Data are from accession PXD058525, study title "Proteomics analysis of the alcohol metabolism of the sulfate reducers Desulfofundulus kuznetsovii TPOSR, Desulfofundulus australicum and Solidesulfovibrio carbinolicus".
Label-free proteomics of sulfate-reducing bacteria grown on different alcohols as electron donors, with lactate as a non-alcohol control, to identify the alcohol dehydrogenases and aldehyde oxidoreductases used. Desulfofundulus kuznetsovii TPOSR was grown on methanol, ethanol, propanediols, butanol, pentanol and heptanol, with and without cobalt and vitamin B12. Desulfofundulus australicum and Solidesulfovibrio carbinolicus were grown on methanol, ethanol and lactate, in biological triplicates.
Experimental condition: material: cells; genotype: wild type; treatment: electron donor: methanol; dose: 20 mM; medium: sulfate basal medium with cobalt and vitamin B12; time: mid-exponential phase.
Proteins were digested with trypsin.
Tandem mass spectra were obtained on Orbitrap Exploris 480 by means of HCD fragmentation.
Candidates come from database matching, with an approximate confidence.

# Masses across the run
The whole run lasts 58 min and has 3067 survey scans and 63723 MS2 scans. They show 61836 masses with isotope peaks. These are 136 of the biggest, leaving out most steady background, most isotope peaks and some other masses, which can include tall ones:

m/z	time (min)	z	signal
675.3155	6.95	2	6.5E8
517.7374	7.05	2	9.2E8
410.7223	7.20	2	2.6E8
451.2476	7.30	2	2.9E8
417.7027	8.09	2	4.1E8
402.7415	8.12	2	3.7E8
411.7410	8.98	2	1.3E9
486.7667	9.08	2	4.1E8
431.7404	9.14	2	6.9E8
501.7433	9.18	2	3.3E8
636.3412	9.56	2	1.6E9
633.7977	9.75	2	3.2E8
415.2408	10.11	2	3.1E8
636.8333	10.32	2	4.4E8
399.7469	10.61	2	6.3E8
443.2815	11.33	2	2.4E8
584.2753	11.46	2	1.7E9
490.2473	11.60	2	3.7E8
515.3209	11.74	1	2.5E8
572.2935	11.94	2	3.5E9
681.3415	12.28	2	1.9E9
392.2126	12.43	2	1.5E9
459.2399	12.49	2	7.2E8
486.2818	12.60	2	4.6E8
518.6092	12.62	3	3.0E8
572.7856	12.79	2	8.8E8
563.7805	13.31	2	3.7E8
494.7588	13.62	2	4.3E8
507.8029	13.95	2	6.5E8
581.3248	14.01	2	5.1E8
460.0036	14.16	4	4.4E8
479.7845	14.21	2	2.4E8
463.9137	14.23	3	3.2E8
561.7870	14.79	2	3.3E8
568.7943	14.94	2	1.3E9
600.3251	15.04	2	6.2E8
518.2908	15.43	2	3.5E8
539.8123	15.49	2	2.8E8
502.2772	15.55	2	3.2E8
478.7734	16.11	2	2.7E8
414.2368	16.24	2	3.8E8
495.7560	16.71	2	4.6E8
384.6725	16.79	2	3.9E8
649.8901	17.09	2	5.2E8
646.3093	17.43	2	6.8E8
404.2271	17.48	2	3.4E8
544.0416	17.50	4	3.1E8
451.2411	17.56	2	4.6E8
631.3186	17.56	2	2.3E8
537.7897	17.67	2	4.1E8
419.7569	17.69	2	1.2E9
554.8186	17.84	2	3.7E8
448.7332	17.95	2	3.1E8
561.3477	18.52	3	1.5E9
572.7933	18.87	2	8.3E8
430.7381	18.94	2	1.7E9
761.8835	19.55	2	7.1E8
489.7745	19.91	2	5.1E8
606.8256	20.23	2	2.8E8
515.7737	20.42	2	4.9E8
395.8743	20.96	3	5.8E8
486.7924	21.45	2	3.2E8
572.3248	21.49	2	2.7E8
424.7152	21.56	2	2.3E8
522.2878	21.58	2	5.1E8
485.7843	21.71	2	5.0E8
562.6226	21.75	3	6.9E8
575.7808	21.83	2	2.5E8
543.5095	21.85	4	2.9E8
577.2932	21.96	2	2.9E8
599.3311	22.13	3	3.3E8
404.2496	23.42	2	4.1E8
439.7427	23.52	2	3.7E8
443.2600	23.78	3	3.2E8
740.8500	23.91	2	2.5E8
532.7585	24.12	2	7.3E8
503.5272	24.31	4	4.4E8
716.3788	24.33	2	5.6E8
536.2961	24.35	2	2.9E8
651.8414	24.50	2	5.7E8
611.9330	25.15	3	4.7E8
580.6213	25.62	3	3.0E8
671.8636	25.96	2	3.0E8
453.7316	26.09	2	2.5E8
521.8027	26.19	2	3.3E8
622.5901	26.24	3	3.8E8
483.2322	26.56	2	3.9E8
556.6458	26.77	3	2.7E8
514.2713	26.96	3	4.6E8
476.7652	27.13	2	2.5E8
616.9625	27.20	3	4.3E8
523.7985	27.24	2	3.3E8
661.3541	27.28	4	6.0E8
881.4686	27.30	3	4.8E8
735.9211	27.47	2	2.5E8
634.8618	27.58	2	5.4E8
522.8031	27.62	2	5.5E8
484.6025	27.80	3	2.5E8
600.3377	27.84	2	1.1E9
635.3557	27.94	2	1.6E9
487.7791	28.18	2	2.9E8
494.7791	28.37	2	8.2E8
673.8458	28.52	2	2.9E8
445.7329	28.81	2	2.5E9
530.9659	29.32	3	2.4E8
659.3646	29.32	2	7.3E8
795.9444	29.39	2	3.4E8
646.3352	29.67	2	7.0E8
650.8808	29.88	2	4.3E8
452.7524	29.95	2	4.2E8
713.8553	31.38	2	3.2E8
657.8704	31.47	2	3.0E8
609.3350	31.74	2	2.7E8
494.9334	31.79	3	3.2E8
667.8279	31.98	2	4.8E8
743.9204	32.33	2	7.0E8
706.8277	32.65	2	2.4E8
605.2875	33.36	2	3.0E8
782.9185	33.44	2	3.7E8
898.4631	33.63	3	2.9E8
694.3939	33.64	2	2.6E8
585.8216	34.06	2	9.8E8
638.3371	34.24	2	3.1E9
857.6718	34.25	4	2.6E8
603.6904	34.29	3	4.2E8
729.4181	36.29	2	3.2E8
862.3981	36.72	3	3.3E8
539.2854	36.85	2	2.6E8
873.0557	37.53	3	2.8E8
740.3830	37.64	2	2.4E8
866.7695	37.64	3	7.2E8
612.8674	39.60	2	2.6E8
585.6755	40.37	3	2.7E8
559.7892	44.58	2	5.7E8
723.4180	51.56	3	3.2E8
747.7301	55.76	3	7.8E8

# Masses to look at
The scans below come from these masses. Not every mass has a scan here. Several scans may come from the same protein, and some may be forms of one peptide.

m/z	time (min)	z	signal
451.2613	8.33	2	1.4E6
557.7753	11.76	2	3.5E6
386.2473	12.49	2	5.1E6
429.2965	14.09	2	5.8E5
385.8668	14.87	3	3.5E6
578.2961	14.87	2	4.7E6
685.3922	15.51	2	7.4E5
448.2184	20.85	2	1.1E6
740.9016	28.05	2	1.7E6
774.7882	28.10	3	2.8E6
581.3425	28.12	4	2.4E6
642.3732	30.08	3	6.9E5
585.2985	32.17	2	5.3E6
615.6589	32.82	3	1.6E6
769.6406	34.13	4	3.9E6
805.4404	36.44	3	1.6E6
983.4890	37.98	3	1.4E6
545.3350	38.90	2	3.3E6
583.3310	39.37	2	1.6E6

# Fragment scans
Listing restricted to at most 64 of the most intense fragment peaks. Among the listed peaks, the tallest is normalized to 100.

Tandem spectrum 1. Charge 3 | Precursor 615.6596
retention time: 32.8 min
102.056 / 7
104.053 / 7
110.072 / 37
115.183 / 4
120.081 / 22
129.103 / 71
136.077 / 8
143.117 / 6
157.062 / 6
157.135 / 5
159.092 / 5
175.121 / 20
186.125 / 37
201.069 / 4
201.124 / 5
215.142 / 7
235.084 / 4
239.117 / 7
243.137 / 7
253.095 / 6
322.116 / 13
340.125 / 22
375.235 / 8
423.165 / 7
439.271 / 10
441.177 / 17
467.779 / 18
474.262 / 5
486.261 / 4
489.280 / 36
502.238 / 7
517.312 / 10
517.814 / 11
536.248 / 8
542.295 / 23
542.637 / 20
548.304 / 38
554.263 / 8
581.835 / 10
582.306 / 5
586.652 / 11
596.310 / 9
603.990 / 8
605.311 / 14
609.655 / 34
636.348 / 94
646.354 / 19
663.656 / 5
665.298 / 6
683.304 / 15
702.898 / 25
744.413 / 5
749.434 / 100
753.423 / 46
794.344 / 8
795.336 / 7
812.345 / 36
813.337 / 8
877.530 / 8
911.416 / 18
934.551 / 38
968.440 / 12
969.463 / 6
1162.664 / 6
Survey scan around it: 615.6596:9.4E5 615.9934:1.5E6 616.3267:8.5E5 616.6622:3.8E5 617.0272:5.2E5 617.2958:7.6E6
Best match: SDHTLEEVGKLFNVTR
Match probability: 0.99
Runners-up: none in contention
From: RNA polymerase sigma factor SigA (sigA, A0A4P6I173, Solidesulfovibrio carbinolicus)
Annotation: 175.121 y(1); 375.235 y(3); 489.280 y(4); 636.348 y(5); 749.434 y(6); 877.530 y(7); 439.271 y(7)++; 934.551 y(8); 467.779 y(8)++; 517.312 y(9)++; 1162.664 y(10); 581.835 y(10)++; 646.354 y(11)++; 702.898 y(12)++; 753.423 y(13)++; 548.304 y(14)+++; 340.125 b(3); 441.177 b(4); 554.263 b(5); 683.304 b(6); 812.345 b(7); 911.416 b(8); 968.440 b(9); 605.311 b(11)++; 744.413 y(13)-H2O++; 322.116 b(3)-H2O; 423.165 b(4)-H2O; 536.248 b(5)-H2O; 665.298 b(6)-H2O; 794.344 b(7)-H2O; 596.310 b(11)-H2O++; 609.655 precursor-H2O+++; 186.125 internal GK; 201.124 internal VT; 215.142 internal TL; 239.117 internal HT; 243.137 internal LE; 253.095 internal DH; 102.056 immonium E; 110.072 immonium H; 120.081 immonium F; 517.814 y(9)++ iso1

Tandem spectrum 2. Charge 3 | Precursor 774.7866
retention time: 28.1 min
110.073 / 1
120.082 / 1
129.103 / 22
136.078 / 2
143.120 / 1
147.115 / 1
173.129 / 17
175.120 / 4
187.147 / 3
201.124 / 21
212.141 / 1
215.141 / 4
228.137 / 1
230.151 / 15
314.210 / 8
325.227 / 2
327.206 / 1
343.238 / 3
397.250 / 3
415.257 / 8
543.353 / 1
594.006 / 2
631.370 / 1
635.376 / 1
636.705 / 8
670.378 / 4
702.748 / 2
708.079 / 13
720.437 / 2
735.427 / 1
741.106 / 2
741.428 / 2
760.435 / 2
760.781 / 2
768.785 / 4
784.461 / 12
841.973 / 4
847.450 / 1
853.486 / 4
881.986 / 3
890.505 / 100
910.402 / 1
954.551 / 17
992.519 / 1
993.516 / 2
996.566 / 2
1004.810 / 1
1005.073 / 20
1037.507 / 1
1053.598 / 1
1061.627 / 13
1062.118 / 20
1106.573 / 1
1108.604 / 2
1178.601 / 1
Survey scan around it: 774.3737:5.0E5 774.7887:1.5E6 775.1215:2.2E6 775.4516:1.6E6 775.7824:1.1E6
Best match: TVLTKPDQAVFLRPQLPGSVR
Match probability: 0.99
Runners-up: none in contention
From: FecR protein domain-containing protein (C3Y92_02605, A0A4P6HGU6, Solidesulfovibrio carbinolicus)
Annotation: 175.120 y(1); 853.486 y(8); 635.376 y(11)++; 720.437 y(13)++; 784.461 y(14)++; 841.973 y(15)++; 890.505 y(16)++; 954.551 y(17)++; 1005.073 y(18)++; 1061.627 y(19)++; 708.079 y(19)+++; 741.106 y(20)+++; 201.124 b(2); 314.210 b(3); 415.257 b(4); 543.353 b(5); 1053.598 b(10); 735.427 b(13)++; 881.986 y(16)-NH3++; 996.566 y(18)-NH3++; 397.250 b(4)-H2O; 173.129 a(2); 768.785 precursor-H2O+++; 187.147 internal LT-CO; 212.141 internal TK-H2O; 215.141 internal LT; 230.151 internal TK; 325.227 internal LTK-H2O; 327.206 internal TKP; 343.238 internal LTK; 120.082 immonium F

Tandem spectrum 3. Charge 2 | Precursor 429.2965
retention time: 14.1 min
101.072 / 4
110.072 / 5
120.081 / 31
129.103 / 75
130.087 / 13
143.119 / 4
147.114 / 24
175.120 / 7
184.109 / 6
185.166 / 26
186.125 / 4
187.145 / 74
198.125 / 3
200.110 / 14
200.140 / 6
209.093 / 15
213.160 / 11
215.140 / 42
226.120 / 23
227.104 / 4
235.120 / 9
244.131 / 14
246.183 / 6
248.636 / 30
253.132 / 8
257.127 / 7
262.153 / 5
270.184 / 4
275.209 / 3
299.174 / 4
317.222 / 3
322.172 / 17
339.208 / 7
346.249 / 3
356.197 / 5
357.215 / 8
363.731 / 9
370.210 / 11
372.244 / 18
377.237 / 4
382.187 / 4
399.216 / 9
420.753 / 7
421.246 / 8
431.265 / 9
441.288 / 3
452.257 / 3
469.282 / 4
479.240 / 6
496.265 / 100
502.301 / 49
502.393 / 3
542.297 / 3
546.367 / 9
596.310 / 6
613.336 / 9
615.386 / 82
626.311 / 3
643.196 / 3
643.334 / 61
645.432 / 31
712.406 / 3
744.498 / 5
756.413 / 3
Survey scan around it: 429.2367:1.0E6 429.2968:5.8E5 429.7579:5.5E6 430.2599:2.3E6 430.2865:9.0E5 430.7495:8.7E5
Best match: LVVSIAKK
Match probability: 0.90
Runners-up: none in contention
From: RNA polymerase sigma factor SigA (sigA, A0A4P6I173, Solidesulfovibrio carbinolicus)
Annotation: 147.114 y(1); 275.209 y(2); 346.249 y(3); 546.367 y(5); 645.432 y(6); 744.498 y(7); 213.160 b(2); 129.103 y(1)-H2O; 130.087 y(1)-NH3; 185.166 a(2)

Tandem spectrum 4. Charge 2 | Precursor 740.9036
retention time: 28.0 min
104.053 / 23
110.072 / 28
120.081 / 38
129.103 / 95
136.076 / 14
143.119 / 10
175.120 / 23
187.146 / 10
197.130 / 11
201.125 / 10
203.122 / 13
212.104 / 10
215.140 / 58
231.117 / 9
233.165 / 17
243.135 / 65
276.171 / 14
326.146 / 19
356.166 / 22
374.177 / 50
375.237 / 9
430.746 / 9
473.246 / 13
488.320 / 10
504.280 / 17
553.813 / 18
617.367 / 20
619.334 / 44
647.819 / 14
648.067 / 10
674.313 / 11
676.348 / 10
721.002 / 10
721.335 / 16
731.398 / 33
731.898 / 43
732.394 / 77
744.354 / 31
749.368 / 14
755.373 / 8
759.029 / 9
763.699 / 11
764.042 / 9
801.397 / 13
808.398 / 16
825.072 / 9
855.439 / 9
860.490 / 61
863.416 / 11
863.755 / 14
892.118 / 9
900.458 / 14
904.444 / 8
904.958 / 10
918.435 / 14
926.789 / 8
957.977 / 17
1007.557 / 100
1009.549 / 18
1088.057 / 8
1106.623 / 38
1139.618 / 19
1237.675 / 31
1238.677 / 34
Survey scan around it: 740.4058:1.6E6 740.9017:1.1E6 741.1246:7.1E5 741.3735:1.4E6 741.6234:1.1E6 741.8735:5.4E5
Best match: EIMVFKDEIVTR via the M+1 peak
Match probability: 0.99
Runners-up: none in contention
From: RNA polymerase sigma factor SigA (sigA, A0A4P6I173, Solidesulfovibrio carbinolicus)
Annotation: 175.120 y(1); 276.171 y(2); 375.237 y(3); 488.320 y(4); 617.367 y(5); 732.394 y(6); 860.490 y(7); 430.746 y(7)++; 1007.557 y(8); 504.280 y(8)++; 1106.623 y(9); 553.813 y(9)++; 1237.675 y(10); 619.334 y(10)++; 243.135 b(2); 374.177 b(3); 473.246 b(4); 356.166 b(3)-H2O; 215.140 a(2); 731.398 precursor-H2O++; 731.898 precursor-NH3++; 201.125 internal VT; 203.122 internal MV-CO; 231.117 internal MV; 104.053 immonium M; 120.081 immonium F; 1238.677 y(10) iso1

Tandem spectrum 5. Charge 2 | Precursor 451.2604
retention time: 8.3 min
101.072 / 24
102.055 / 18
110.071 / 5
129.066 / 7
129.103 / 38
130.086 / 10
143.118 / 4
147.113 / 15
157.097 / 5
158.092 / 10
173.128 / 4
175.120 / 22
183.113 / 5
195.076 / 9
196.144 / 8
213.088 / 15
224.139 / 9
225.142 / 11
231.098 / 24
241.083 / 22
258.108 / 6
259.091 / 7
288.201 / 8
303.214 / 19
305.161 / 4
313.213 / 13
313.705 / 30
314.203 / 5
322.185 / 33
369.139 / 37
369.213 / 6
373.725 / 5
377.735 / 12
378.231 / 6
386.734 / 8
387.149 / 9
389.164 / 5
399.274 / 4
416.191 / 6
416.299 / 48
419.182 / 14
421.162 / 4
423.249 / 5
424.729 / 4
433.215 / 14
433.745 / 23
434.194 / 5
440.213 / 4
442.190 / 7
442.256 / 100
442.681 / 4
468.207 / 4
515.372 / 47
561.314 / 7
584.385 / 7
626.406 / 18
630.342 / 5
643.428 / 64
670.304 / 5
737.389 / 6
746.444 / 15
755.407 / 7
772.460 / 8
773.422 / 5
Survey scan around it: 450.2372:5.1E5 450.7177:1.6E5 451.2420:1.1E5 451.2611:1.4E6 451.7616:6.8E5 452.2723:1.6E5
Best match: EEQVLRK
Match probability: 0.99
Runners-up: none in contention
From: RNA polymerase sigma factor SigA (sigA, A0A4P6I173, Solidesulfovibrio carbinolicus)
Annotation: 147.113 y(1); 303.214 y(2); 416.299 y(3); 515.372 y(4); 643.428 y(5); 772.460 y(6); 386.734 y(6)++; 259.091 b(2); 387.149 b(3); 755.407 b(6); 129.103 y(1)-H2O; 130.086 y(1)-NH3; 399.274 y(3)-NH3; 626.406 y(5)-NH3; 313.705 y(5)-NH3++; 377.735 y(6)-H2O++; 378.231 y(6)-NH3++; 241.083 b(2)-H2O; 369.139 b(3)-H2O; 468.207 b(4)-H2O; 737.389 b(6)-H2O; 102.055 a(1); 231.098 a(2); 442.256 precursor-H2O++; 258.108 internal EQ; 101.072 immonium Q

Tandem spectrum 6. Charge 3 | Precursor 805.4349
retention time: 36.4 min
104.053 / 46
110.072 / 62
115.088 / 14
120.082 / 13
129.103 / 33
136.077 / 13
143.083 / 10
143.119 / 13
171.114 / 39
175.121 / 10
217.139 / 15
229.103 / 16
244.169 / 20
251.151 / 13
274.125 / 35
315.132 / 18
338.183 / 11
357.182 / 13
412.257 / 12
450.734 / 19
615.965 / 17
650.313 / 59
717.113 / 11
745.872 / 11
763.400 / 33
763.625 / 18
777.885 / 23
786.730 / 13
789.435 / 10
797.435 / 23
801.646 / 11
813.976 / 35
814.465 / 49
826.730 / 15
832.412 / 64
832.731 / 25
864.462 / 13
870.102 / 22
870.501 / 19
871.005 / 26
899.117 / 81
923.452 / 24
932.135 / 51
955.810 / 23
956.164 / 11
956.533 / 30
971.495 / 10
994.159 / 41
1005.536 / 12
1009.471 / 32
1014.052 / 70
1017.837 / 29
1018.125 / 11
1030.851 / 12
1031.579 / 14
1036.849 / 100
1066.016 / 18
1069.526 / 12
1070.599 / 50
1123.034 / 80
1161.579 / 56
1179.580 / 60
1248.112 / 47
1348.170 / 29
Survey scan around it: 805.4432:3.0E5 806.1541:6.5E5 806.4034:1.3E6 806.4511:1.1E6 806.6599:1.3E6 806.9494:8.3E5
Best match: unidentified

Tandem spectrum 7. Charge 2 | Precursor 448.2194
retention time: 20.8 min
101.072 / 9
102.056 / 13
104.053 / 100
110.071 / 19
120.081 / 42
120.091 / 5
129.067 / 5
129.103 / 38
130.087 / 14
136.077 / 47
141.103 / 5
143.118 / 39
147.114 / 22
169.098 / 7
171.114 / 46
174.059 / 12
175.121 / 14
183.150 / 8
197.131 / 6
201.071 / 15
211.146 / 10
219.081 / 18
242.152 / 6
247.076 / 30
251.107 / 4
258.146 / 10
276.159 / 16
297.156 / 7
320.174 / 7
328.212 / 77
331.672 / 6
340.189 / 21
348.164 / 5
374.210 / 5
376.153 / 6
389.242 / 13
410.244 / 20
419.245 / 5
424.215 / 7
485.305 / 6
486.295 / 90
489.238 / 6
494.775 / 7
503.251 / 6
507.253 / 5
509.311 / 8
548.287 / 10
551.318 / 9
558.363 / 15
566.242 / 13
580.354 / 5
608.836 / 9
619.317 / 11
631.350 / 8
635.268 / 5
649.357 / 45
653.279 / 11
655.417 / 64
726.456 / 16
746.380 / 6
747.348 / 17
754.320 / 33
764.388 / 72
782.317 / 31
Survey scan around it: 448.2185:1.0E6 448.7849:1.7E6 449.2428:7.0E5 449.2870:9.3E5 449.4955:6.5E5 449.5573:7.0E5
Best match: MDYPLEK
Match probability: 0.99
Runners-up: none in contention
From: RNA polymerase sigma factor SigA (sigA, A0A4P6I173, Solidesulfovibrio carbinolicus)
Annotation: 147.114 y(1); 276.159 y(2); 389.242 y(3); 486.295 y(4); 649.357 y(5); 764.388 y(6); 247.076 b(2); 129.103 y(1)-H2O; 130.087 y(1)-NH3; 258.146 y(2)-H2O; 631.350 y(5)-H2O; 746.380 y(6)-H2O; 219.081 a(2); 183.150 internal PL-CO; 211.146 internal PL; 340.189 internal PLE; 374.210 internal YPL; 376.153 internal DYP; 489.238 internal DYPL; 503.251 internal YPLE; 102.056 immonium E; 104.053 immonium M; 136.077 immonium Y
Probably co-isolated: GLAPAGALVK, 2+, precursor 448.78. Ions: 171.114 b(2); 242.152 b(3); 410.244 b(5); 558.363 y(6); 655.417 y(7); 726.456 y(8)

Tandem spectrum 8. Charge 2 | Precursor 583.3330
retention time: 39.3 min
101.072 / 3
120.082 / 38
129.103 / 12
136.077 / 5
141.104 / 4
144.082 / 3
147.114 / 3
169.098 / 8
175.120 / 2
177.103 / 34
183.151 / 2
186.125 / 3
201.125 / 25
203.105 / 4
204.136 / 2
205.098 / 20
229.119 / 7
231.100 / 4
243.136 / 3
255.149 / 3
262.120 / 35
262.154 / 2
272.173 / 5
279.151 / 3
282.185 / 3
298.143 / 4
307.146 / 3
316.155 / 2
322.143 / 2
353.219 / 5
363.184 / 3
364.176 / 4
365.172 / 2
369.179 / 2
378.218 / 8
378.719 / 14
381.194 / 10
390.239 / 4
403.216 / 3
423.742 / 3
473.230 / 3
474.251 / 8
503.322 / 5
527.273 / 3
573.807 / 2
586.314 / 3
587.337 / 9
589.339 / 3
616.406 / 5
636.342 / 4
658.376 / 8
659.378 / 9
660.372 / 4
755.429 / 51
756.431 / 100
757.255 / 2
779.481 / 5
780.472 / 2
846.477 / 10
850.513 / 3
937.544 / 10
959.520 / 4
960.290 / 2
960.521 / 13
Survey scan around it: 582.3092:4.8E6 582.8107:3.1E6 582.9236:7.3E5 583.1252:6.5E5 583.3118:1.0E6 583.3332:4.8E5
Best match: DLSAYILSVGK
Match probability: 0.90
Runners-up: none in contention
From: RNA polymerase sigma factor SigA (sigA, A0A4P6I173, Solidesulfovibrio carbinolicus)
Annotation: 147.114 y(1); 204.136 y(2); 390.239 y(4); 503.322 y(5); 616.406 y(6); 779.481 y(7); 850.513 y(8); 937.544 y(9); 229.119 b(2); 316.155 b(3); 129.103 y(1)-H2O; 186.125 y(2)-H2O; 298.143 b(3)-H2O; 369.179 b(4)-H2O; 201.125 a(2); 136.077 immonium Y
Probably co-isolated: GFGFPALAMPR, 2+, precursor 582.31. Ions: 175.120 y(1); 205.098 b(2); 262.120 b(3); 272.173 y(2); 403.216 y(3); 474.251 y(4); 587.337 y(5); 658.376 y(6); 755.429 y(7); 959.520 y(9)

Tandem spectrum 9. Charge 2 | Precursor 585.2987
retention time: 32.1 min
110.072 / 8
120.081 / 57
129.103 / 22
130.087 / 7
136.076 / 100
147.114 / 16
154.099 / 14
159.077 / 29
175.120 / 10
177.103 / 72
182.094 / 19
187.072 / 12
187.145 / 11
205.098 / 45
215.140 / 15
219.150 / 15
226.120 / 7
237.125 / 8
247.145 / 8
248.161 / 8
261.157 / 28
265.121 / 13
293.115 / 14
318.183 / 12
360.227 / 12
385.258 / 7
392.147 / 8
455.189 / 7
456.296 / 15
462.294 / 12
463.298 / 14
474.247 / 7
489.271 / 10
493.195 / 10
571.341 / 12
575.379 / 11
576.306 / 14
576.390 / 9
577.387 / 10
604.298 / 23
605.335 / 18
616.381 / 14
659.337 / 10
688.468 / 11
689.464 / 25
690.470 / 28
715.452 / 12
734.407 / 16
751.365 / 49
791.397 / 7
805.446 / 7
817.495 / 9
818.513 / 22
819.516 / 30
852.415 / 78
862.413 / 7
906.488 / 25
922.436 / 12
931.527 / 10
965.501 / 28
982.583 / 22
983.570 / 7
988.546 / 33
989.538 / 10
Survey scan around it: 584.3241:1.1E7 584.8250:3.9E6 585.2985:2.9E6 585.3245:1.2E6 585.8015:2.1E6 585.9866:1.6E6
Best match: GFLTFDEVNK
Match probability: 0.99
Runners-up: none in contention
From: RNA polymerase sigma factor SigA (sigA, A0A4P6I173, Solidesulfovibrio carbinolicus)
Annotation: 147.114 y(1); 261.157 y(2); 360.227 y(3); 489.271 y(4); 604.298 y(5); 751.365 y(6); 852.415 y(7); 965.501 y(8); 205.098 b(2); 318.183 b(3); 129.103 y(1)-H2O; 130.087 y(1)-NH3; 474.247 y(8)-H2O++; 177.103 a(2); 392.147 internal FDE; 493.195 internal TFDE; 120.081 immonium F
Probably co-isolated: YTTAYWPLR, 2+, precursor 585.81. Ions: 175.120 y(1); 265.121 b(2); 385.258 y(3); 571.341 y(4); 734.407 y(5); 805.446 y(6); 906.488 y(7)

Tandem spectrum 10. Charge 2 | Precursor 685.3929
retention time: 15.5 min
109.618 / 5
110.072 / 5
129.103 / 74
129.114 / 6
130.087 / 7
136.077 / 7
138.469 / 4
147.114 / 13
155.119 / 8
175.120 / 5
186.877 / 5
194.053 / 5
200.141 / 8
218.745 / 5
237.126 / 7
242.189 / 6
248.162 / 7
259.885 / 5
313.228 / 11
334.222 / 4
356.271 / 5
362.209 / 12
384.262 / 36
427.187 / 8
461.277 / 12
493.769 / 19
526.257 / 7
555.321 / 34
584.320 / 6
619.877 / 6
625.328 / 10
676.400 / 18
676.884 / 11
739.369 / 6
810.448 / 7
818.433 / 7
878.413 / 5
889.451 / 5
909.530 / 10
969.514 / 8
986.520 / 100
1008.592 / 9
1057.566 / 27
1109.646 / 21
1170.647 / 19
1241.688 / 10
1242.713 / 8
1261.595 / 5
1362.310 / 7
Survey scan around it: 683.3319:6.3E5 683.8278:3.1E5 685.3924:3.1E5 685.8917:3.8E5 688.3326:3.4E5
Best match: KALAPAEEVVNTK
Match probability: 0.99
Runners-up: none in contention
From: RNA polymerase sigma factor SigA (sigA, A0A4P6I173, Solidesulfovibrio carbinolicus)
Annotation: 147.114 y(1); 248.162 y(2); 362.209 y(3); 461.277 y(4); 818.433 y(7); 986.520 y(9); 493.769 y(9)++; 1057.566 y(10); 1170.647 y(11); 1241.688 y(12); 200.141 b(2); 313.228 b(3); 384.262 b(4); 810.448 b(8); 909.530 b(9); 1008.592 b(10); 129.103 y(1)-H2O; 130.087 y(1)-NH3; 969.514 y(9)-NH3; 356.271 a(4); 676.400 precursor-H2O++; 676.884 precursor-NH3++; 427.187 internal PAEE; 526.257 internal PAEEV; 625.328 internal PAEEVV

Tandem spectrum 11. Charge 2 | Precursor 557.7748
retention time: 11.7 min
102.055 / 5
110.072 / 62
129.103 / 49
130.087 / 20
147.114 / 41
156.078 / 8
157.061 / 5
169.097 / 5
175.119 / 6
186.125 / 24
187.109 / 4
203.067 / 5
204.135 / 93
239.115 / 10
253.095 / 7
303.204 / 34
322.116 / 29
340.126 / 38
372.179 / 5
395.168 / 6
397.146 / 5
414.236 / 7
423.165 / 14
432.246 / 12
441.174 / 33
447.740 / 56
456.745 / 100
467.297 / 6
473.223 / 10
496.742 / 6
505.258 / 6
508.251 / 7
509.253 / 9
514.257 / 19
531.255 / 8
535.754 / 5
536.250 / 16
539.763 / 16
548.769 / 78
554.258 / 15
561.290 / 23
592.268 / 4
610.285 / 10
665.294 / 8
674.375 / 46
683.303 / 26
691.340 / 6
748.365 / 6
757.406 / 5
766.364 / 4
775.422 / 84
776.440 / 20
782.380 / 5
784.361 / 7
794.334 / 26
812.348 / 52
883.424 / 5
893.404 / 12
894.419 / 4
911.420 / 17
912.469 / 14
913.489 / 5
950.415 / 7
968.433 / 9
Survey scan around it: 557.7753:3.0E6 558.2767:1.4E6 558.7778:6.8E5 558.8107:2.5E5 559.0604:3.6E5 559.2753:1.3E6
Against scan 1, the neutral mass is about 730.42 Da lighter. Recurring here: that scan's b(3), b(4), b(5), b(6), b(7), b(8) and b(9). Shifted by that mass: that scan's y(7) to 147.114 (y(1) here), y(8) to 204.135 (y(2) here), y(10) to 432.246 (y(4) here).
Best match: SDHTLEEVGK
Match probability: 0.99
Runners-up: none in contention
From: RNA polymerase sigma factor SigA (sigA, A0A4P6I173, Solidesulfovibrio carbinolicus)
Annotation: 147.114 y(1); 204.135 y(2); 303.204 y(3); 432.246 y(4); 561.290 y(5); 674.375 y(6); 775.422 y(7); 456.745 y(8)++; 514.257 y(9)++; 203.067 b(2); 340.126 b(3); 441.174 b(4); 554.258 b(5); 683.303 b(6); 812.348 b(7); 911.420 b(8); 968.433 b(9); 129.103 y(1)-H2O; 130.087 y(1)-NH3; 186.125 y(2)-H2O; 187.109 y(2)-NH3; 414.236 y(4)-H2O; 757.406 y(7)-H2O; 447.740 y(8)-H2O++; 505.258 y(9)-H2O++; 322.116 b(3)-H2O; 423.165 b(4)-H2O; 536.250 b(5)-H2O; 665.294 b(6)-H2O; 794.334 b(7)-H2O; 893.404 b(8)-H2O; 950.415 b(9)-H2O; 883.424 a(8); 548.769 precursor-H2O++; 239.115 internal HT; 253.095 internal DH; 372.179 internal LEE; 473.223 internal TLEE; 102.055 immonium E; 110.072 immonium H

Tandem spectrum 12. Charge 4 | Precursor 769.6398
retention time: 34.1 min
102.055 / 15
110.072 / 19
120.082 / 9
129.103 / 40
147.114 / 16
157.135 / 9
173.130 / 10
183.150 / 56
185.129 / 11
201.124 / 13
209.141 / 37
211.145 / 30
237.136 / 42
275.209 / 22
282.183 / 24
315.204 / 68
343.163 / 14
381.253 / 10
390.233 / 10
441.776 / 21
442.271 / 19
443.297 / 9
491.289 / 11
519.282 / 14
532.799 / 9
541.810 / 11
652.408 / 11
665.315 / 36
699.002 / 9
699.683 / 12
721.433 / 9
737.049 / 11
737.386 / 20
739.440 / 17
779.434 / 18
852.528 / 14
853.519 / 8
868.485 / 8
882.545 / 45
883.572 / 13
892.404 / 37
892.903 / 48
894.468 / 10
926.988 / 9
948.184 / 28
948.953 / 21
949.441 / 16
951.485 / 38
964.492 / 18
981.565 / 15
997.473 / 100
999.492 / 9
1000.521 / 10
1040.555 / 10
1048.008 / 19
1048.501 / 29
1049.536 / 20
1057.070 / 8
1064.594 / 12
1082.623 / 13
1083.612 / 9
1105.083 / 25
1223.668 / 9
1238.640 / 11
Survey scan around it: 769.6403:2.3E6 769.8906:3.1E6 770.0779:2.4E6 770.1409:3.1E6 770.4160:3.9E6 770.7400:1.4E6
Best match: IAKEPISLETPIGDEEDSSLGDFIEDKK
Match probability: 0.99
Runners-up: none in contention
From: RNA polymerase sigma factor SigA (sigA, A0A4P6I173, Solidesulfovibrio carbinolicus)
Annotation: 147.114 y(1); 275.209 y(2); 390.233 y(3); 519.282 y(4); 779.434 y(6); 894.468 y(7); 951.485 y(8); 1238.640 y(11); 892.404 y(16)++; 948.953 y(17)++; 997.473 y(18)++; 665.315 y(18)+++; 1048.008 y(19)++; 699.002 y(19)+++; 964.492 y(26)+++; 185.129 b(2); 442.271 b(4); 652.408 b(6); 739.440 b(7); 852.528 b(8); 981.565 b(9); 491.289 b(9)++; 1082.623 b(10); 541.810 b(10)++; 129.103 y(1)-H2O; 721.433 b(7)-H2O; 1064.594 b(10)-H2O; 532.799 b(10)-H2O++; 157.135 a(2); 173.130 internal IS-CO; 183.150 internal PI-CO; 201.124 internal IS; 211.145 internal PI; 102.055 immonium E; 120.082 immonium F; 892.903 y(16)++ iso1; 1048.501 y(19)++ iso1

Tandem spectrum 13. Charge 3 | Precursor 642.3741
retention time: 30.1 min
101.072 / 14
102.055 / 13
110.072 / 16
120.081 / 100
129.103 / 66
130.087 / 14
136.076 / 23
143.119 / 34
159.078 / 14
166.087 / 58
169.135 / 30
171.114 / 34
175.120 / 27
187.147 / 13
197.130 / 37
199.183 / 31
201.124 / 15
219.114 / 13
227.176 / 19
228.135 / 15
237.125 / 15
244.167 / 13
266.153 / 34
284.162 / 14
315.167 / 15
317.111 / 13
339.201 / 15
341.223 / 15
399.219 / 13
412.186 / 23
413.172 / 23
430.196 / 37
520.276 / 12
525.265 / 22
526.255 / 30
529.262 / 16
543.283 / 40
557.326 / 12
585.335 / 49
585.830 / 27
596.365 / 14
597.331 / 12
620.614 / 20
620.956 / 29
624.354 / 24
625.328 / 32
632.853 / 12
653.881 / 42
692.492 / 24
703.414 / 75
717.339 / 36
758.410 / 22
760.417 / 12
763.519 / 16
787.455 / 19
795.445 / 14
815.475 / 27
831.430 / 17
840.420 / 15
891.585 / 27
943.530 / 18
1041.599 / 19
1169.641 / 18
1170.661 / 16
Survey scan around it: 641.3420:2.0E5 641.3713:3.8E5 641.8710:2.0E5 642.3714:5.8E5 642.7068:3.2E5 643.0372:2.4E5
Best match: no peptide assigned

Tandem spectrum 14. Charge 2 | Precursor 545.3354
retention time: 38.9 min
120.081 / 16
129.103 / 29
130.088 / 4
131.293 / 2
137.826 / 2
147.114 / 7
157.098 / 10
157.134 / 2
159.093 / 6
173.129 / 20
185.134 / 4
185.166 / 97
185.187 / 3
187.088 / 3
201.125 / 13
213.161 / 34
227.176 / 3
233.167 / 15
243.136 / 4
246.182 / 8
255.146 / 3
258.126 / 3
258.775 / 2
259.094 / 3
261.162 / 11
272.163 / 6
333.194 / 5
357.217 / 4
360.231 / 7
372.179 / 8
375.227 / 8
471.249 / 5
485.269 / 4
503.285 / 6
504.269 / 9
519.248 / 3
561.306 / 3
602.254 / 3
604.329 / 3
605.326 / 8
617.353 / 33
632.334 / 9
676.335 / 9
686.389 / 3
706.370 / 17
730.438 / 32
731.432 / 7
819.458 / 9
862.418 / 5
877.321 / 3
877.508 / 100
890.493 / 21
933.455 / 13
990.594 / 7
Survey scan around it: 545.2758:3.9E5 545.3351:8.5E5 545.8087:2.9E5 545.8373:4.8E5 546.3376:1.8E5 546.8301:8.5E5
Best match: VIFLLEEVK
Match probability: 0.99
Runners-up: none in contention
From: RNA polymerase sigma factor SigA (sigA, A0A4P6I173, Solidesulfovibrio carbinolicus)
Annotation: 147.114 y(1); 246.182 y(2); 375.227 y(3); 504.269 y(4); 617.353 y(5); 730.438 y(6); 877.508 y(7); 990.594 y(8); 213.161 b(2); 360.231 b(3); 129.103 y(1)-H2O; 130.088 y(1)-NH3; 357.217 y(3)-H2O; 185.166 a(2); 227.176 internal LL; 233.167 internal IF-CO; 243.136 internal LE; 259.094 internal EE; 261.162 internal IF; 372.179 internal LEE; 471.249 internal LEEV; 120.081 immonium F
Probably co-isolated: SLALTWFPR, 2+, precursor 545.81. Ions: 201.125 b(2); 272.163 b(3); 605.326 y(4); 706.370 y(5); 819.458 y(6); 890.493 y(7)

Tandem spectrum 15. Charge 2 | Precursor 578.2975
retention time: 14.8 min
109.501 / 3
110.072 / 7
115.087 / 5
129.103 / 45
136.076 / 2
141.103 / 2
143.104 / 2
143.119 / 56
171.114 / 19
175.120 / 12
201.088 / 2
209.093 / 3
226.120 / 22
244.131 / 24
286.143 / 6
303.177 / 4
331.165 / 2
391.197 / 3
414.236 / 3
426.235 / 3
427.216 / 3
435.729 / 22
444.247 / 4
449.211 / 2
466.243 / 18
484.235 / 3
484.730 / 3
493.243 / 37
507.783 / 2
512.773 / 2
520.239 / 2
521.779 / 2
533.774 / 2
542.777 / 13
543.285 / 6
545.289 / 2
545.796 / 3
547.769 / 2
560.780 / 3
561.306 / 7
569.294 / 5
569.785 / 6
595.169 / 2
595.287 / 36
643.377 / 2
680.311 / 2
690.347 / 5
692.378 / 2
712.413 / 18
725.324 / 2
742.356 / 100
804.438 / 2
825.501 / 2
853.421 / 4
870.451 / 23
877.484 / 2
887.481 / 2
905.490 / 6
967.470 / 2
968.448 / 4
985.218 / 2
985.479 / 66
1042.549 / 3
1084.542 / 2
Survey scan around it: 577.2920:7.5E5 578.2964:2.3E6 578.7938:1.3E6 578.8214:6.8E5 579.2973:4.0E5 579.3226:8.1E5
Best match: AVDKFEYQR
Match probability: 0.99
Runners-up: none in contention
From: RNA polymerase sigma factor SigA (sigA, A0A4P6I173, Solidesulfovibrio carbinolicus)
Annotation: 175.120 y(1); 303.177 y(2); 466.243 y(3); 595.287 y(4); 742.356 y(5); 870.451 y(6); 435.729 y(6)++; 985.479 y(7); 493.243 y(7)++; 1084.542 y(8); 542.777 y(8)++; 171.114 b(2); 286.143 b(3); 414.236 b(4); 561.306 b(5); 690.347 b(6); 853.421 b(7); 725.324 y(5)-NH3; 967.470 y(7)-H2O; 968.448 y(7)-NH3; 484.235 y(7)-H2O++; 484.730 y(7)-NH3++; 533.774 y(8)-H2O++; 143.119 a(2); 569.294 precursor-H2O++; 569.785 precursor-NH3++; 244.131 internal DK; 391.197 internal DKF; 520.239 internal DKFE; 136.076 immonium Y

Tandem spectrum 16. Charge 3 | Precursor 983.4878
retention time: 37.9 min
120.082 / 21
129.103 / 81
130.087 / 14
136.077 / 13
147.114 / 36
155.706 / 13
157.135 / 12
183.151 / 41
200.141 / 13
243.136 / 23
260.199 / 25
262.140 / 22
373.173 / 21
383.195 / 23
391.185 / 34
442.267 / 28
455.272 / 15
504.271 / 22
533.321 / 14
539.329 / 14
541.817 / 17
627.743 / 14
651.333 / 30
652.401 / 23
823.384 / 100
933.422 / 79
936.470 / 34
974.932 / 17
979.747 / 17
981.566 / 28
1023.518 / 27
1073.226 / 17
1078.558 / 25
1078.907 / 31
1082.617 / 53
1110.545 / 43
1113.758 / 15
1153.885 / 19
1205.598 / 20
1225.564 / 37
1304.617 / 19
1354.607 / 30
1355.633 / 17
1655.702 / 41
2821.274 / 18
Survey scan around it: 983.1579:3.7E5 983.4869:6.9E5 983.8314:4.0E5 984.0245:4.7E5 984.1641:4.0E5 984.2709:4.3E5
Best match: IAKEPISLETPIGDEEDSSLGDFIEDK via the M+1 peak
Match probability: 0.99
Runners-up: none in contention
From: RNA polymerase sigma factor SigA (sigA, A0A4P6I173, Solidesulfovibrio carbinolicus)
Annotation: 147.114 y(1); 262.140 y(2); 391.185 y(3); 504.271 y(4); 651.333 y(5); 823.384 y(7); 936.470 y(8); 1023.518 y(9); 1110.545 y(10); 1225.564 y(11); 1354.607 y(12); 1655.702 y(15); 933.422 y(17)++; 442.267 b(4); 539.329 b(5); 652.401 b(6); 981.566 b(9); 1082.617 b(10); 541.817 b(10)++; 129.103 y(1)-H2O; 130.087 y(1)-NH3; 373.173 y(3)-H2O; 974.932 y(18)-H2O++; 157.135 a(2); 200.141 internal AK; 243.136 internal LE; 383.195 internal PIGD; 120.082 immonium F

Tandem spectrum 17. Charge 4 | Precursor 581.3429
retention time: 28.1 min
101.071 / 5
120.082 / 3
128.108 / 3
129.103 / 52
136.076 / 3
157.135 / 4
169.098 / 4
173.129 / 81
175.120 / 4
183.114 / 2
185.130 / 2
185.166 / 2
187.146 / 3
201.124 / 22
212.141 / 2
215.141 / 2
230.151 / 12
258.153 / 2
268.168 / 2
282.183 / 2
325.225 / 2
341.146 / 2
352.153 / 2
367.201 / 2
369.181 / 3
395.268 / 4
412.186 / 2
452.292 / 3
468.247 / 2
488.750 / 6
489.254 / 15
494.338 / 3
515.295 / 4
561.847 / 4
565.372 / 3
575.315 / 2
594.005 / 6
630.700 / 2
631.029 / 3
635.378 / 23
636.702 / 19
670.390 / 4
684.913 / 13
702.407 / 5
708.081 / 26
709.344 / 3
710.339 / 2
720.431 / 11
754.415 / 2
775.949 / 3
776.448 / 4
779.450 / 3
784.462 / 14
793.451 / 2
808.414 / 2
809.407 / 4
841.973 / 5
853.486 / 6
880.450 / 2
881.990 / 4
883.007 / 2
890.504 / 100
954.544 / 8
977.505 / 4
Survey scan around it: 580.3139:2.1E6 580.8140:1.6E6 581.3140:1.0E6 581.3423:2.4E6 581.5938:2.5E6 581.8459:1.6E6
Same neutral mass as scan 2, in a different charge state and at about the same time. The peaks in common include scan 2's y(1), y(8), y(11)++, y(13)++, y(14)++, y(15)++, y(16)++ and y(19)+++.
Best match: TVLTKPDQAVFLRPQLPGSVR
Match probability: 0.99
Runners-up: none in contention
From: FecR protein domain-containing protein (C3Y92_02605, A0A4P6HGU6, Solidesulfovibrio carbinolicus)
Annotation: 175.120 y(1); 515.295 y(5); 258.153 y(5)++; 853.486 y(8); 561.847 y(10)++; 635.378 y(11)++; 684.913 y(12)++; 720.431 y(13)++; 784.462 y(14)++; 841.973 y(15)++; 890.504 y(16)++; 594.005 y(16)+++; 636.702 y(17)+++; 670.390 y(18)+++; 708.081 y(19)+++; 201.124 b(2); 954.544 b(9); 775.949 y(14)-NH3++; 881.990 y(16)-NH3++; 183.114 b(2)-H2O; 173.129 a(2); 187.146 internal LT-CO; 212.141 internal TK-H2O; 215.141 internal LT; 230.151 internal TK; 268.168 internal LPG; 341.146 internal PDQ; 412.186 internal PDQA; 101.071 immonium Q; 120.082 immonium F; 776.448 y(14)-NH3++ iso1

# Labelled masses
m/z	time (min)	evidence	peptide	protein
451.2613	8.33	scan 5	EEQVLRK	sigA
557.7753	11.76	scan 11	SDHTLEEVGK	sigA
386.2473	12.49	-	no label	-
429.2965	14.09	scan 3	LVVSIAKK	sigA
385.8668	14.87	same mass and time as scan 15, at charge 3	AVDKFEYQR	sigA
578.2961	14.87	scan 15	AVDKFEYQR	sigA
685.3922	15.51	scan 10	KALAPAEEVVNTK	sigA
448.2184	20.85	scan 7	MDYPLEK	sigA
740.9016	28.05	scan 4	EIMVFKDEIVTR via the M+1 peak	sigA
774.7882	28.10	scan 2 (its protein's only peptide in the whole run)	TVLTKPDQAVFLRPQLPGSVR	FecR protein domain-containing protein (A0A4P6HGU6) (rests on one peptide)
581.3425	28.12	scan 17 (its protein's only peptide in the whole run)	TVLTKPDQAVFLRPQLPGSVR	FecR protein domain-containing protein (A0A4P6HGU6) (rests on one peptide)
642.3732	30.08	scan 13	no label	-
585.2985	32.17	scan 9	GFLTFDEVNK	sigA
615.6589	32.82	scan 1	SDHTLEEVGKLFNVTR	sigA
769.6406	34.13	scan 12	IAKEPISLETPIGDEEDSSLGDFIEDKK	sigA
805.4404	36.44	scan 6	no label	-
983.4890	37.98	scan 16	IAKEPISLETPIGDEEDSSLGDFIEDK via the M+1 peak	sigA
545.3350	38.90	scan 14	VIFLLEEVK	sigA
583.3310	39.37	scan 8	DLSAYILSVGK	sigA

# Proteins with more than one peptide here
- Scans 1, 3, 4, 5, 7, 8, 9, 10, 11, 12, 14, 15 and 16: 13 peptides of RNA polymerase sigma factor SigA (sigA, A0A4P6I173, Solidesulfovibrio carbinolicus). These scans cover residues 21-30, 183-191, 220-231, 262-272, 361-368, 390-398, 462-468, 475-514, 530-536 and 544-559 of its 588 residues.